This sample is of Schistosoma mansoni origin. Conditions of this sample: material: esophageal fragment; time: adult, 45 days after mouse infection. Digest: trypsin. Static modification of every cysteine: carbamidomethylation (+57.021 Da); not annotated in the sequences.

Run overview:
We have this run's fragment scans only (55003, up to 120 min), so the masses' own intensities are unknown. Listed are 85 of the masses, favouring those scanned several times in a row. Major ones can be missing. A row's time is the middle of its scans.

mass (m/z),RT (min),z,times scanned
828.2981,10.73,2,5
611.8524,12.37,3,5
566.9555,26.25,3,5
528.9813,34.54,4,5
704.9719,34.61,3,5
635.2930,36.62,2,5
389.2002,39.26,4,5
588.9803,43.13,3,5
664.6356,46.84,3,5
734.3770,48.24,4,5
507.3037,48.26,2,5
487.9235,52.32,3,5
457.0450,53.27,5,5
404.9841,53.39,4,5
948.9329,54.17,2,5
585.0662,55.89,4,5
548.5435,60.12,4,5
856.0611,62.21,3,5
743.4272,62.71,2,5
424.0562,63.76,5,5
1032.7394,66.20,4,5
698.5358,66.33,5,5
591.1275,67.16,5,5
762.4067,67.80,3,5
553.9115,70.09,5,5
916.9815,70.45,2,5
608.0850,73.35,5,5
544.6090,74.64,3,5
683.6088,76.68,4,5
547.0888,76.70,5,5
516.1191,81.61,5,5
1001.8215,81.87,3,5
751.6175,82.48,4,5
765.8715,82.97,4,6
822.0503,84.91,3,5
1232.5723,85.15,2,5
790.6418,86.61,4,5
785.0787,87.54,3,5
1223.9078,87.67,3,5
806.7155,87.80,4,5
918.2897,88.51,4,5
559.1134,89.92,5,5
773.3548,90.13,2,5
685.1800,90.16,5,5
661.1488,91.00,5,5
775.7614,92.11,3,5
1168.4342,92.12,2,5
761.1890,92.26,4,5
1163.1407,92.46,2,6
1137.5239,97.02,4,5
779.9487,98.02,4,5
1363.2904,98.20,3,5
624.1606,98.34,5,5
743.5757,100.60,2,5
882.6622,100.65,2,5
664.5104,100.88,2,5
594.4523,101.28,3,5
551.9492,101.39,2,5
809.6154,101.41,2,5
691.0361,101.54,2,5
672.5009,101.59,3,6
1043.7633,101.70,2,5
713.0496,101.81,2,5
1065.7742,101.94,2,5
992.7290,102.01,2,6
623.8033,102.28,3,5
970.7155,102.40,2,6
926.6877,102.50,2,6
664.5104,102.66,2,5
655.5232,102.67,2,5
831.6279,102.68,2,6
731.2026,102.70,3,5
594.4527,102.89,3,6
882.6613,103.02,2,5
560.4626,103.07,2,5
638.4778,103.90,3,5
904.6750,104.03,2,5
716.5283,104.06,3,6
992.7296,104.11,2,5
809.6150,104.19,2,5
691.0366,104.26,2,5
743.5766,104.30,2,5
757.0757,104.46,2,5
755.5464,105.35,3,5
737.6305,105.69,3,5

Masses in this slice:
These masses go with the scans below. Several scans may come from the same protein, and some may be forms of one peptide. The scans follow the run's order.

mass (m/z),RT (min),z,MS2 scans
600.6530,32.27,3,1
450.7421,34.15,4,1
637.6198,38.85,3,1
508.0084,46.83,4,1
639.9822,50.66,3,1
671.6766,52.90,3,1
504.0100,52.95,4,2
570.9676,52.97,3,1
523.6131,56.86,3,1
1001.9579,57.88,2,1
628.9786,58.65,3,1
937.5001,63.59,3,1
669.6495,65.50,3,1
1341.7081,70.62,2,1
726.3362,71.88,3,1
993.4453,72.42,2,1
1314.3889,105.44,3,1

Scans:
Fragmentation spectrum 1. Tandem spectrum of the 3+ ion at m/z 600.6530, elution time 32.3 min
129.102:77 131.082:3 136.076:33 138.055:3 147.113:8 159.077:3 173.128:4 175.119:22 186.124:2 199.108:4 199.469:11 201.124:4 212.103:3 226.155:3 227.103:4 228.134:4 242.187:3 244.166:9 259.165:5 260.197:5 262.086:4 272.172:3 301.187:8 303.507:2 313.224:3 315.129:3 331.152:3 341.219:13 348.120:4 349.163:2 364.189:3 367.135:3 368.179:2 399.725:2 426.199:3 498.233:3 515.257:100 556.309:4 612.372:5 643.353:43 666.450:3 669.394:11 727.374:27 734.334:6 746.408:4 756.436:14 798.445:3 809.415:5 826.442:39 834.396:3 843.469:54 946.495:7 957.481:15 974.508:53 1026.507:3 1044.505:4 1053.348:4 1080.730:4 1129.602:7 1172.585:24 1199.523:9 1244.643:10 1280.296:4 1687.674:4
Possible peptides:
1. KGEQINGVMSIKPNER	very strong, 99%
From: type I protein arginine methyltransferase (PRMT1, Q4PLC2)
Fragment assignments: [(173.128, "int(SI-CO)"), (175.119, "y1"), (186.124, "b2"), (201.124, "int(SI)"), (212.103, "int(PN)"), (226.155, "int(KP)"), (228.134, "int(IN)"), (242.187, "int(IK)"), (315.129, "int(GEQ)"), (364.189, "b7^2+"), (426.199, "b4-NH3"), (498.233, "y4-NH3"), (515.257, "y4"), (556.309, "b5"), (643.353, "y5"), (727.374, "b7"), (756.436, "y6"), (798.445, "a8"), (809.415, "b8-NH3"), (826.442, "b8"), (843.469, "y7"), (957.481, "b9"), (974.508, "y8"), (1026.507, "b10-H2O"), (1044.505, "b10"), (1244.643, "y11")]
Probable co-eluting peptide: TCQTHPEYNGPTLGPK/3 at m/z 600.62, with y1 147.113, y2 244.166, b2 262.086, y3 301.187, y6 612.372, y7 669.394, y9 946.495

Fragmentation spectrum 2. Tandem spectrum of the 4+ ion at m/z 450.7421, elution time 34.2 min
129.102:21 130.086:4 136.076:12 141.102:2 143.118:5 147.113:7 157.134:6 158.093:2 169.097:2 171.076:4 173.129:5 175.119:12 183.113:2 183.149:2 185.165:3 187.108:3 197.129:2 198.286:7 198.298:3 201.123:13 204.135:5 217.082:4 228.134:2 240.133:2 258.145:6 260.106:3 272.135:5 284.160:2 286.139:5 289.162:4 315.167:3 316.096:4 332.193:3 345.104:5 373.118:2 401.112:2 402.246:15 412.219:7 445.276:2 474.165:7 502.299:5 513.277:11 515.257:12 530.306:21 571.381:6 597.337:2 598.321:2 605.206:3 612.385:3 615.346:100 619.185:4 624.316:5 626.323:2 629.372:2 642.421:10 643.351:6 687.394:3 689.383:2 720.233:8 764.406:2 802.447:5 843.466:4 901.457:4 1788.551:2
Same neutral mass as scan 1, at another charge, but 2 min later. The peaks in common include that scan's y1, y4, y5 and y7.
Possible peptides:
1. KGEQINGVMSIKPNER	strong, 85%
From: type I protein arginine methyltransferase (PRMT1, Q4PLC2)
Fragment assignments: [(158.093, "y1-NH3"), (169.097, "b2-NH3"), (175.119, "y1"), (315.167, "b3"), (515.257, "y4"), (626.323, "y5-NH3"), (643.351, "y5"), (843.466, "y7")]

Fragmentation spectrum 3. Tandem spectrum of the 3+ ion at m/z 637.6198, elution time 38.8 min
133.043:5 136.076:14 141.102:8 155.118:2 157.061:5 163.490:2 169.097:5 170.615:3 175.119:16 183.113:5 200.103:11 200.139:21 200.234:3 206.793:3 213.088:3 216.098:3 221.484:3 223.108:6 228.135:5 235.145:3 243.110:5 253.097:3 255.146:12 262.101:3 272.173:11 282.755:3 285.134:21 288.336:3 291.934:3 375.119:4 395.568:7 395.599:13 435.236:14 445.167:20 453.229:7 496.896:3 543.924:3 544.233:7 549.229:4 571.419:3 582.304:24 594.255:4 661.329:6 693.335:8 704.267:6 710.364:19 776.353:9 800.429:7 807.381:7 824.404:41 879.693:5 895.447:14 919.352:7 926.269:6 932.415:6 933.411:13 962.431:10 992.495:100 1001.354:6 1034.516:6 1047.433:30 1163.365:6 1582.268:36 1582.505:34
Possible peptides:
1. FHCVCSQPANQFYPR	very strong, 99%
From: 28S ribosomal protein S28, mitochondrial (A0A3Q0KQD1)
Fragment assignments: [(133.043, "imm(C(cam))"), (136.076, "imm(Y)"), (141.102, "int(PA-CO)"), (169.097, "int(PA)"), (175.119, "y1"), (216.098, "int(SQ)"), (243.110, "int(NQ)"), (255.146, "y2-NH3"), (272.173, "y2"), (285.134, "b2"), (435.236, "y3"), (445.167, "b3"), (544.233, "b4"), (582.304, "y4"), (693.335, "y5-NH3"), (704.267, "b5"), (710.364, "y5"), (807.381, "y6-NH3"), (824.404, "y6"), (895.447, "y7"), (919.352, "b7"), (992.495, "y8")]

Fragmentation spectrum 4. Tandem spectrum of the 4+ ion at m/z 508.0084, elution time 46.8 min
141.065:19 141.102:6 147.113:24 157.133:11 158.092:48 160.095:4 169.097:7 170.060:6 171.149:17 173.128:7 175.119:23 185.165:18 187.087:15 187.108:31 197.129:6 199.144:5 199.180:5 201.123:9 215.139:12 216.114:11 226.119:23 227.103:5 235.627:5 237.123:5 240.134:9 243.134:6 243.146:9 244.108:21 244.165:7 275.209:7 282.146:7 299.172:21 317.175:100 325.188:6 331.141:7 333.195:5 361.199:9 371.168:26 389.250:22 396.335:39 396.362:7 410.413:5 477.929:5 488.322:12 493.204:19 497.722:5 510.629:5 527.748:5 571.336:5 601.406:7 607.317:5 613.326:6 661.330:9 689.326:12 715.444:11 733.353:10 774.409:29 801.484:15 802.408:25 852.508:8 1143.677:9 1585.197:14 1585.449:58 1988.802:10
Possible peptides:
1. NALSGWLCM(ox)QHNLVNKK	very strong, 99%
From: Sulfhydryl oxidase (A0A3Q0KJX9)
Fragment assignments: [(147.113, "y1"), (158.092, "a2"), (275.209, "y2"), (282.146, "b3-NH3"), (299.172, "b3"), (389.250, "y3"), (488.322, "y4"), (601.406, "y5"), (715.444, "y6"), (852.508, "y7")]

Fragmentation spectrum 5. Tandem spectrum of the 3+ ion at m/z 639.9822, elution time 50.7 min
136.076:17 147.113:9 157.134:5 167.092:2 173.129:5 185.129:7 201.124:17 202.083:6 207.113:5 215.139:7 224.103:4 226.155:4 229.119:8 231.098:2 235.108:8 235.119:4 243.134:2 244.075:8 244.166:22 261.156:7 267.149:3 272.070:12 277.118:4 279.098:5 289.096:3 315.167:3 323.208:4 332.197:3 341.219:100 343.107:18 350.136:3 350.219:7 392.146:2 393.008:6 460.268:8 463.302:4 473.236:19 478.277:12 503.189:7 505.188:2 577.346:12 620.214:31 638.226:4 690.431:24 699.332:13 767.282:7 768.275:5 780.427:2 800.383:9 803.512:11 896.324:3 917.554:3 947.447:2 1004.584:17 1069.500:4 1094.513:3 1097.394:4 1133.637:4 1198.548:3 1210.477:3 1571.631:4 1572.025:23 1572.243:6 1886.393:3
Possible peptides:
1. QCAYDFESNIIVHPPK	strong, 90%
From: Sulfhydryl oxidase (A0A3Q0KJX9)
Fragment assignments: [(136.076, "imm(Y)"), (147.113, "y1"), (202.083, "int(SN)"), (207.113, "int(AY-CO)"), (226.155, "y2-H2O"), (235.108, "int(AY)"), (235.119, "int(HP)"), (244.166, "y2"), (272.070, "b2-NH3"), (277.118, "int(FE)"), (279.098, "int(YD)"), (289.096, "b2"), (315.167, "int(SNI)"), (323.208, "y3-H2O"), (341.219, "y3"), (343.107, "b3-NH3"), (350.136, "int(AYD)"), (350.219, "int(IVH)"), (392.146, "int(DFE)"), (460.268, "y4-H2O"), (463.302, "int(IIVH)"), (478.277, "y4"), (505.188, "b4-H2O"), (577.346, "y5"), (620.214, "b5-H2O"), (638.226, "b5"), (690.431, "y6"), (767.282, "b6-H2O"), (803.512, "y7"), (896.324, "b7-H2O"), (917.554, "y8"), (1004.584, "y9"), (1097.394, "b9-H2O"), (1133.637, "y10"), (1210.477, "b10-H2O")]

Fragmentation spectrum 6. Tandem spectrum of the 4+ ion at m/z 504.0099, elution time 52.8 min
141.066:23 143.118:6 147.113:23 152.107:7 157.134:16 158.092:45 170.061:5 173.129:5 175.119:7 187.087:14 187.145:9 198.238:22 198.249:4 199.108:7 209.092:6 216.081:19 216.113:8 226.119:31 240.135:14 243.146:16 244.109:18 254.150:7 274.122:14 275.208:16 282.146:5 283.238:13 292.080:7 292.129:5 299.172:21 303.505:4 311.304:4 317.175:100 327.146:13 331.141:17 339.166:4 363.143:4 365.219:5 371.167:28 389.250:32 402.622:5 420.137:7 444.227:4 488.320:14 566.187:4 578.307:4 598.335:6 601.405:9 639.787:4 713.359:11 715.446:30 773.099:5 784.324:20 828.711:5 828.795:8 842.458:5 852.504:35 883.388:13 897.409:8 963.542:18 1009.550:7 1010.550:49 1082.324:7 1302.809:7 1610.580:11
Compared with scan 4, the neutral mass is about 15.99 Da lighter. The peaks in common include that scan's b3, y1, y2, y3, y4, y5, y6 and y7.
Possible peptides:
1. NALSGWLCMQHNLVNKK	very strong, 99%
From: Sulfhydryl oxidase (A0A3Q0KJX9)
Fragment assignments: [(147.113, "y1"), (158.092, "a2"), (275.208, "y2"), (282.146, "b3-NH3"), (299.172, "b3"), (331.141, "int(SGW)"), (389.250, "y3"), (420.137, "int(CMQ)"), (444.227, "int(LSGW)"), (488.320, "y4"), (601.405, "y5"), (715.446, "y6"), (852.504, "y7"), (963.542, "y8-NH3")]

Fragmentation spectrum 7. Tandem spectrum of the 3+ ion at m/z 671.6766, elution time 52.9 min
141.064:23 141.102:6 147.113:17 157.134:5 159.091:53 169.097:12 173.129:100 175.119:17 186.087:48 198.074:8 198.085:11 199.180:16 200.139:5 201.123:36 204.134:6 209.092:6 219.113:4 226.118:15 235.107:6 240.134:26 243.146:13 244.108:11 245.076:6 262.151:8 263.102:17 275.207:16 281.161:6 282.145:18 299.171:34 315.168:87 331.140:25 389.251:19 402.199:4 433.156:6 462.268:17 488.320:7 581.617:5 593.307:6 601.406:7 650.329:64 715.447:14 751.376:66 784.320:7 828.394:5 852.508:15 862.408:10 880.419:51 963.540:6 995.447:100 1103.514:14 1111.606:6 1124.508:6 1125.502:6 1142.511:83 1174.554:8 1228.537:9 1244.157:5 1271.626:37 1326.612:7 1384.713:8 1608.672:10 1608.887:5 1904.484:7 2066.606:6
The same neutral mass as scan 6, in a different charge state and at about the same time. Recurring here: scan 6's b3, y1, y2, y3, y4, y5, y6 and y7.
Possible peptides:
1. NALSGWLCMQHNLVNKK	very strong, 99%
From: Sulfhydryl oxidase (A0A3Q0KJX9)
Fragment assignments: [(147.113, "y1"), (159.091, "imm(W)"), (186.087, "b2"), (275.207, "y2"), (281.161, "b3-H2O"), (282.145, "b3-NH3"), (299.171, "b3"), (331.140, "int(SGW)"), (389.251, "y3"), (488.320, "y4"), (601.406, "y5"), (715.447, "y6"), (852.508, "y7"), (963.540, "y8-NH3"), (1111.606, "y9"), (1271.626, "y10"), (1384.713, "y11")]
Probable co-eluting peptide: APAFQNFESFGK/2 at m/z 671.83, with b2 169.097, y2 204.134, b3 240.134, y7 828.394, y9 1103.514, y10 1174.554

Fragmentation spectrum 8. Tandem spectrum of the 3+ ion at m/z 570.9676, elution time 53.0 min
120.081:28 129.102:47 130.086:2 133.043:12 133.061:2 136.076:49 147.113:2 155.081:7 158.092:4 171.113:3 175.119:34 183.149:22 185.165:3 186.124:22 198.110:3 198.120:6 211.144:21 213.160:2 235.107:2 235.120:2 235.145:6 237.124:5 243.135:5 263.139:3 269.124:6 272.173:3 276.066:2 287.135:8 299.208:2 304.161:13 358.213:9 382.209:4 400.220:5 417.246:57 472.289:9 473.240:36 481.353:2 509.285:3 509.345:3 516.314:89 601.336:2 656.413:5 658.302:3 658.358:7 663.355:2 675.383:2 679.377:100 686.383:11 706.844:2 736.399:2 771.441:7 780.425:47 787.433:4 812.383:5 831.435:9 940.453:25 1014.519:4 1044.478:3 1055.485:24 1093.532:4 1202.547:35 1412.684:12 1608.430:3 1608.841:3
Possible peptides:
1. IGKPLFDCTYVLER	very strong, 99%
From: Sulfhydryl oxidase (A0A3Q0KJX9)
Fragment assignments: [(120.081, "imm(F)"), (133.043, "imm(C(cam))"), (136.076, "imm(Y)"), (158.092, "y1-NH3"), (171.113, "b2"), (175.119, "y1"), (183.149, "int(PL-CO)"), (185.165, "int(VL-CO)"), (186.124, "int(GK)"), (211.144, "int(PL)"), (213.160, "int(VL)"), (235.145, "int(YV-CO)"), (243.135, "int(LE)"), (263.139, "int(YV)"), (276.066, "int(DC)"), (287.135, "y2-NH3"), (299.208, "b3"), (304.161, "y2"), (358.213, "int(PLF)"), (400.220, "y3-NH3"), (417.246, "y3"), (473.240, "int(PLFD)"), (481.353, "a5"), (509.345, "b5"), (516.314, "y4"), (656.413, "b6"), (679.377, "y5"), (706.844, "y11^2+"), (771.441, "b7"), (780.425, "y6"), (940.453, "y7"), (1055.485, "y8"), (1202.547, "y9"), (1412.684, "y11")]

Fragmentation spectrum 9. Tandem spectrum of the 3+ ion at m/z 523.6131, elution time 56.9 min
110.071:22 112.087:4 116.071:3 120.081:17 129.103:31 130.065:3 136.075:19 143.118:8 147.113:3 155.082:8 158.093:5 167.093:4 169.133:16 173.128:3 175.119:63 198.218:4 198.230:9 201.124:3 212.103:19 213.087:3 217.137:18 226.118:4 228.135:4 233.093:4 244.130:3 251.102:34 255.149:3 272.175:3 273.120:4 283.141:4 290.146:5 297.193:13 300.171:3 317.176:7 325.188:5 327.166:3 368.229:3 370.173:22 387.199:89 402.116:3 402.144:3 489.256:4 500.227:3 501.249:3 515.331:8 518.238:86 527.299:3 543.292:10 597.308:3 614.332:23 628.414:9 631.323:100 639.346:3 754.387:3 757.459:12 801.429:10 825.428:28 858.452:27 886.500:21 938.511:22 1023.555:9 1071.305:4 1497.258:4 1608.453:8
Possible peptides:
1. DKWLAPGGIIMPDR	strong, 95%
From: type I protein arginine methyltransferase (PRMT1, Q4PLC2)
Fragment assignments: [(112.087, "imm(R-NH3)"), (155.082, "int(PG)"), (158.093, "y1-NH3"), (175.119, "y1"), (212.103, "int(PGG)"), (213.087, "int(PD)"), (226.118, "b2-H2O"), (228.135, "int(GGI)"), (244.130, "b2"), (272.175, "int(WL-CO)"), (273.120, "y2-NH3"), (283.141, "int(APGG)"), (290.146, "y2"), (300.171, "int(WL)"), (325.188, "int(PGGI)"), (370.173, "y3-NH3"), (387.199, "y3"), (500.227, "y4-H2O"), (518.238, "y4"), (543.292, "b4"), (597.308, "b5-NH3"), (614.332, "b5"), (631.323, "y5"), (801.429, "y7"), (825.428, "b8"), (858.452, "y8"), (938.511, "b9")]
Probable co-eluting peptide: DYGVLHEELGVALR/3 at m/z 524.28, with y5 515.331, y6 628.414, y7 757.459, y8 886.500, y9 1023.555

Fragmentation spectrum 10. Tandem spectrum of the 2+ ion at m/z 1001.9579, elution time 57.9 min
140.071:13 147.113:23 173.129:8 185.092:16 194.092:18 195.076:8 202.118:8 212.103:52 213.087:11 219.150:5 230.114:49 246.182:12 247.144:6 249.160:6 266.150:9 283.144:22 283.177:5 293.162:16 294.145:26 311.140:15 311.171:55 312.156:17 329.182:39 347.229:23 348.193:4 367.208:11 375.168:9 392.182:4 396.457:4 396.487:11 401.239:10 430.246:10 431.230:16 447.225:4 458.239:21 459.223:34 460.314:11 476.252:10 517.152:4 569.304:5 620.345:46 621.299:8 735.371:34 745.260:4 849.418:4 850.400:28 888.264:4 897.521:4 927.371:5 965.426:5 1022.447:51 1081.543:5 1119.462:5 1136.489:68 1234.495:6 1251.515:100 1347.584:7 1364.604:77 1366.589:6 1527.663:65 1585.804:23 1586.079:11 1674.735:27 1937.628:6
Possible peptides:
1. QTVFYLDNGDDDCLTVK	very strong, 99%
From: type I protein arginine methyltransferase (PRMT1, Q4PLC2)
Fragment assignments: [(147.113, "y1"), (202.118, "a2"), (212.103, "b2-H2O"), (213.087, "b2-NH3"), (219.150, "int(VF-CO)"), (230.114, "b2"), (246.182, "y2"), (247.144, "int(VF)"), (283.144, "int(FY-CO)"), (311.140, "int(FY)"), (311.171, "b3-H2O"), (312.156, "b3-NH3"), (329.182, "b3"), (347.229, "y3"), (348.193, "int(TVF)"), (375.168, "int(CLT)"), (392.182, "int(YLD)"), (458.239, "b4-H2O"), (459.223, "b4-NH3"), (460.314, "y4"), (476.252, "b4"), (620.345, "y5"), (621.299, "b5-H2O"), (735.371, "y6"), (849.418, "b7-H2O"), (850.400, "y7"), (965.426, "y8"), (1022.447, "y9"), (1119.462, "y10-NH3"), (1136.489, "y10"), (1234.495, "y11-NH3"), (1251.515, "y11"), (1347.584, "y12-NH3"), (1364.604, "y12"), (1527.663, "y13"), (1674.735, "y14")]

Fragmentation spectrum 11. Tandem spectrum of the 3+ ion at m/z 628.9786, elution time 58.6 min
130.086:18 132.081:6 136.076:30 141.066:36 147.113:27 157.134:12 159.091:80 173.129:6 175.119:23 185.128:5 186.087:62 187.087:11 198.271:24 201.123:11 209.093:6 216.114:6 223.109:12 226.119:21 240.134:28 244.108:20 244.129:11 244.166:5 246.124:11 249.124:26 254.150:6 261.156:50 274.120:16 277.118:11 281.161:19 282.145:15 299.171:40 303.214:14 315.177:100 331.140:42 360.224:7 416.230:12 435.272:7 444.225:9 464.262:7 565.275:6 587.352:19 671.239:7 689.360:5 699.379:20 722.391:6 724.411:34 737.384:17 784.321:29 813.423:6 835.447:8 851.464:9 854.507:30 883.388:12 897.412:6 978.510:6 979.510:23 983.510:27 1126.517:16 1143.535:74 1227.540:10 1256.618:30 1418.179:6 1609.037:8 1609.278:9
Compared with scan 7, this peptide measures about 128.09 Da lighter. Shared peaks include that scan's b2, b3 and y1. Shifted by that mass: scan 7's y3 to 261.156 (y2 here), y4 to 360.224 (y3 here), y6 to 587.352 (y5 here), y7 to 724.411 (y6 here), y9 to 983.510 (y8 here).
Possible peptides:
1. NALSGWLCMQHNLVNK	very strong, 99%
From: Sulfhydryl oxidase (A0A3Q0KJX9)
Fragment assignments: [(130.086, "y1-NH3"), (147.113, "y1"), (157.134, "int(AL-CO)"), (159.091, "imm(W)"), (173.129, "int(LS-CO)"), (185.128, "int(AL)"), (186.087, "b2"), (201.123, "int(LS)"), (216.114, "int(GW-CO)"), (244.108, "int(GW)"), (244.129, "y2-NH3"), (261.156, "y2"), (274.120, "int(LC)"), (281.161, "b3-H2O"), (282.145, "b3-NH3"), (299.171, "b3"), (331.140, "int(SGW)"), (360.224, "y3"), (444.225, "int(LSGW)"), (464.262, "int(HNLV)"), (587.352, "y5"), (724.411, "y6"), (835.447, "y7-NH3"), (983.510, "y8"), (1126.517, "y9-NH3"), (1143.535, "y9"), (1256.618, "y10")]

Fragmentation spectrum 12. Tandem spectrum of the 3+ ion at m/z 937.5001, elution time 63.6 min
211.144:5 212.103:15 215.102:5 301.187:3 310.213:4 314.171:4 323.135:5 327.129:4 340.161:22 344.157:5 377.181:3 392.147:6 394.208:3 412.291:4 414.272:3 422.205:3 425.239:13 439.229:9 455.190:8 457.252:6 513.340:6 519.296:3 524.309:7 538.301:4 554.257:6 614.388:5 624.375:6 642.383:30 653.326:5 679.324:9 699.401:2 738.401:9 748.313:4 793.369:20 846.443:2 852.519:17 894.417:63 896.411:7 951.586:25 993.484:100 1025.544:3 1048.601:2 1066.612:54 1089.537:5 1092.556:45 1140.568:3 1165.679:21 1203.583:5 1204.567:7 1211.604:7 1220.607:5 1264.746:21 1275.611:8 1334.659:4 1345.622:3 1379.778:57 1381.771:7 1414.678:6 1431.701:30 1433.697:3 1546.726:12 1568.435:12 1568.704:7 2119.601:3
Possible peptides:
1. KVALTEPLVDVVDPNQVVTNCCLVK	very strong, 99%
From: type I protein arginine methyltransferase (PRMT1, Q4PLC2)
Fragment assignments: [(211.144, "b2-NH3"), (212.103, "int(PN)"), (215.102, "int(VD)"), (310.213, "int(PLV)"), (314.171, "int(VDV)"), (327.129, "int(DPN)"), (340.161, "int(PNQ)"), (412.291, "b4"), (425.239, "int(PLVD)"), (439.229, "int(PNQV)"), (455.190, "int(DPNQ)"), (513.340, "b5"), (519.296, "y4"), (524.309, "int(PLVDV)"), (538.301, "int(PNQVV)"), (614.388, "a6"), (624.375, "b6-H2O"), (642.383, "b6"), (679.324, "y5"), (793.369, "y6"), (852.519, "b8"), (894.417, "y7"), (951.586, "b9"), (993.484, "y8"), (1048.601, "b10-H2O"), (1066.612, "b10"), (1092.556, "y9"), (1140.568, "y20-H2O^2+"), (1165.679, "b11"), (1203.583, "y10-NH3"), (1220.607, "y10"), (1264.746, "b12"), (1334.659, "y11"), (1379.778, "b13"), (1414.678, "y12-NH3"), (1431.701, "y12"), (1546.726, "y13")]

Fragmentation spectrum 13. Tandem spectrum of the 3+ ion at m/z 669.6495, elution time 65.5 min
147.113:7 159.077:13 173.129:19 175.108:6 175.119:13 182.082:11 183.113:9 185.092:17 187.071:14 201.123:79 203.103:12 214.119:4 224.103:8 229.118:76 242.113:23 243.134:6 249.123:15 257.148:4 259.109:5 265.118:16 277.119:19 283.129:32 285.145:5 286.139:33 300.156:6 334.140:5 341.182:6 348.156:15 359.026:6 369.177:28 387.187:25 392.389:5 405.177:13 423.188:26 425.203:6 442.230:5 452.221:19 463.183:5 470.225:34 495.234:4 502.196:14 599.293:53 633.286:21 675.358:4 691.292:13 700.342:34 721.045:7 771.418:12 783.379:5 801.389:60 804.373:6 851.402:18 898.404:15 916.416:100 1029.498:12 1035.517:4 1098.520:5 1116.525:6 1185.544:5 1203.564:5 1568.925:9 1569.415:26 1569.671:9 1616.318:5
Possible peptides:
1. VEFEGELSSIDTTFNYR	very strong, 99%
From: type I protein arginine methyltransferase (PRMT1, Q4PLC2)
Fragment assignments: [(159.077, "int(EG-CO)"), (175.108, "int(TT-CO)"), (175.119, "y1"), (185.092, "int(TT-H2O)"), (187.071, "int(EG)"), (201.123, "a2"), (203.103, "int(TT)"), (229.118, "b2"), (243.134, "int(EL)"), (249.123, "int(TF)"), (259.109, "int(EF-H2O)"), (277.119, "int(EF)"), (300.156, "int(GEL)"), (334.140, "int(FEG)"), (387.187, "int(GELS)"), (452.221, "y3"), (463.183, "int(EFEG)"), (599.293, "y4"), (691.292, "b6"), (700.342, "y5"), (783.379, "y6-H2O"), (801.389, "y6"), (804.373, "b7"), (898.404, "y7-H2O"), (916.416, "y7"), (1029.498, "y8"), (1098.520, "y9-H2O"), (1116.525, "y9"), (1185.544, "y10-H2O"), (1203.564, "y10")]

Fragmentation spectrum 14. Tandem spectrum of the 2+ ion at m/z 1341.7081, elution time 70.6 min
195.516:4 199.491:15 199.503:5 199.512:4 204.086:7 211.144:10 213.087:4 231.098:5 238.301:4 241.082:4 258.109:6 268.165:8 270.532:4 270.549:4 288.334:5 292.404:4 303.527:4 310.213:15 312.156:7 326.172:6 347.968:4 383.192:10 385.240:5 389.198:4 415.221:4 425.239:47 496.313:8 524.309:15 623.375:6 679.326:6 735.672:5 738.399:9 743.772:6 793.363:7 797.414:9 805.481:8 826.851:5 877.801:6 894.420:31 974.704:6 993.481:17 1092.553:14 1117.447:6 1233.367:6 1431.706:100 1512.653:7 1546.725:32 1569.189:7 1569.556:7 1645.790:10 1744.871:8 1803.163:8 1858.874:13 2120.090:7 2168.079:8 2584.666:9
Compared with scan 12, this peptide measures about 128.08 Da lighter. Recurring here: that scan's y5, y6, y7, y8, y9, y12 and y13.
Possible peptides:
1. VALTEPLVDVVDPNQVVTNCCLVK	strong, 90%
From: type I protein arginine methyltransferase (PRMT1, Q4PLC2)
Fragment assignments: [(211.144, "int(PL)"), (213.087, "int(DP)"), (231.098, "int(TE)"), (310.213, "int(PLV)"), (312.156, "int(VDP)"), (385.240, "b4"), (415.221, "int(ALTE)"), (425.239, "int(PLVD)"), (524.309, "int(PLVDV)"), (623.375, "int(PLVDVV)"), (679.326, "y5"), (793.363, "y6"), (805.481, "b8-H2O"), (894.420, "y7"), (993.481, "y8"), (1092.553, "y9"), (1431.706, "y12"), (1546.725, "y13"), (1645.790, "y14"), (1744.871, "y15")]

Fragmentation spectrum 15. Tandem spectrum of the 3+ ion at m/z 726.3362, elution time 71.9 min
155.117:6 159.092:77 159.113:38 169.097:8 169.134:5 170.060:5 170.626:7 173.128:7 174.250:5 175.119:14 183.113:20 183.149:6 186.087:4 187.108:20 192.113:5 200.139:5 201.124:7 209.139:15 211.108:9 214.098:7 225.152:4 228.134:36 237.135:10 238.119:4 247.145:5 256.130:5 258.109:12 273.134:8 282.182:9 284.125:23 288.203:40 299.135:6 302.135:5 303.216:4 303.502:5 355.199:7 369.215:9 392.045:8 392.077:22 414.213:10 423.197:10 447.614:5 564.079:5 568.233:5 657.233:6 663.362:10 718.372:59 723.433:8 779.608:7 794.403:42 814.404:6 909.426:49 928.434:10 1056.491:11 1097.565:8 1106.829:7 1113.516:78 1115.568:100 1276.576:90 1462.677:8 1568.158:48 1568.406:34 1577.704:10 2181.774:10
Possible peptides:
1. INWWDSVYGFDMSCIRK	very strong, 99%
From: type I protein arginine methyltransferase (PRMT1, Q4PLC2)
Fragment assignments: [(159.092, "imm(W)"), (200.139, "a2"), (211.108, "b2-NH3"), (228.134, "b2"), (284.125, "int(DSV-H2O)"), (302.135, "int(DSV)"), (303.216, "y2"), (414.213, "b3"), (663.362, "y5"), (794.403, "y6"), (909.426, "y7"), (1056.491, "y8"), (1113.516, "y9"), (1276.576, "y10"), (1462.677, "y12"), (1577.704, "y13")]

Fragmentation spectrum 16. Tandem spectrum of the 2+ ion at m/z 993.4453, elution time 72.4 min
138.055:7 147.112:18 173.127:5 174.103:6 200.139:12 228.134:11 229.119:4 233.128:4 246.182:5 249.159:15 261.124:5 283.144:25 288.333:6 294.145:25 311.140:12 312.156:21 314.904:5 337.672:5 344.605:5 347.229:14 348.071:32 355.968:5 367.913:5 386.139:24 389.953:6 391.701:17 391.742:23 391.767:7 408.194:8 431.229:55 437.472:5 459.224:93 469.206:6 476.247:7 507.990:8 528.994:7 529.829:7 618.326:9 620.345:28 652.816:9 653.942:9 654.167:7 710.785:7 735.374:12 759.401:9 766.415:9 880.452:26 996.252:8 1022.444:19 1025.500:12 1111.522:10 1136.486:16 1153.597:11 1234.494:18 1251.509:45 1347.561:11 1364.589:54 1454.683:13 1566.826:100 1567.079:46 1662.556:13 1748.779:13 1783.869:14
Relative to scan 10, the neutral mass is about 17.03 Da lighter. Recurring here: that scan's y1, y2, y3, y5, y9 and y12. Shifted by that mass: that scan's b3 to 312.156, b4 to 459.224.
Possible peptides:
1. (pyro)-QTVFYLDNGDDDCLTVK	very strong, 99%
From: type I protein arginine methyltransferase (PRMT1, Q4PLC2)
Fragment assignments: [(147.112, "y1"), (246.182, "y2"), (294.145, "b3-H2O"), (312.156, "b3"), (347.229, "y3"), (431.229, "a4"), (459.224, "b4"), (620.345, "y5"), (735.374, "b6"), (1022.444, "y9"), (1136.486, "b10"), (1234.494, "b11-NH3"), (1251.509, "b11"), (1347.561, "y12-NH3"), (1364.589, "y12")]

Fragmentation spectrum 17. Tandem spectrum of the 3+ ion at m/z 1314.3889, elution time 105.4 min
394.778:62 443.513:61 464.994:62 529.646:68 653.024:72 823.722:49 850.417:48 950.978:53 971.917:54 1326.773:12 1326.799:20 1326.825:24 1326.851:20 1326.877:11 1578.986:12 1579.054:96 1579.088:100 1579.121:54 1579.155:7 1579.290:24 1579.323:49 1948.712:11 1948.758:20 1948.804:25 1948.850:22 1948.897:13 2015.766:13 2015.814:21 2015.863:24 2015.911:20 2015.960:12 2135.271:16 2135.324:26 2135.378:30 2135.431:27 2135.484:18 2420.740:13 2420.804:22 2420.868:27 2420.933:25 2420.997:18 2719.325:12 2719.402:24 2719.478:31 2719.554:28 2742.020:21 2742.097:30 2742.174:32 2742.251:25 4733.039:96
Possible peptides: not identified

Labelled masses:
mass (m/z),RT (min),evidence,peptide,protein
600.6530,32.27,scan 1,KGEQINGVMSIKPNER,PRMT1
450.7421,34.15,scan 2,KGEQINGVMSIKPNER,PRMT1
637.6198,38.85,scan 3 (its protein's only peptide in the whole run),FHCVCSQPANQFYPR,"28S ribosomal protein S28, mitochondrial (A0A3Q0KQD1) (rests on one peptide)"
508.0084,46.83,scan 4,NALSGWLCM(ox)QHNLVNKK,Sulfhydryl oxidase (A0A3Q0KJX9)
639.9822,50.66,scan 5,QCAYDFESNIIVHPPK,Sulfhydryl oxidase (A0A3Q0KJX9)
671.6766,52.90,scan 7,NALSGWLCMQHNLVNKK,Sulfhydryl oxidase (A0A3Q0KJX9)
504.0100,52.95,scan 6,NALSGWLCMQHNLVNKK,Sulfhydryl oxidase (A0A3Q0KJX9)
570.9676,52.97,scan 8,IGKPLFDCTYVLER,Sulfhydryl oxidase (A0A3Q0KJX9)
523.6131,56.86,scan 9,DKWLAPGGIIMPDR,PRMT1
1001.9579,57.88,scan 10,QTVFYLDNGDDDCLTVK,PRMT1
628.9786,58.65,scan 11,NALSGWLCMQHNLVNK,Sulfhydryl oxidase (A0A3Q0KJX9)
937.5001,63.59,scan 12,KVALTEPLVDVVDPNQVVTNCCLVK,PRMT1
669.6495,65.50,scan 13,VEFEGELSSIDTTFNYR,PRMT1
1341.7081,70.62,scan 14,VALTEPLVDVVDPNQVVTNCCLVK,PRMT1
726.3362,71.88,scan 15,INWWDSVYGFDMSCIRK,PRMT1
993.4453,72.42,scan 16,(pyro)-QTVFYLDNGDDDCLTVK,PRMT1
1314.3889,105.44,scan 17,no label,-

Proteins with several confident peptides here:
- Scans 1, 2, 9, 10, 12, 13, 14, 15 and 16: 7 peptides of type I protein arginine methyltransferase (PRMT1, Q4PLC2). These scans cover residues 165-178, 196-236, 298-330 and 341-357 of its 359 residues.
- Scans 4, 5, 6, 7, 8 and 11: 4 peptides of Sulfhydryl oxidase (A0A3Q0KJX9). These scans cover residues 101-116 and 121-151 of its 168 residues.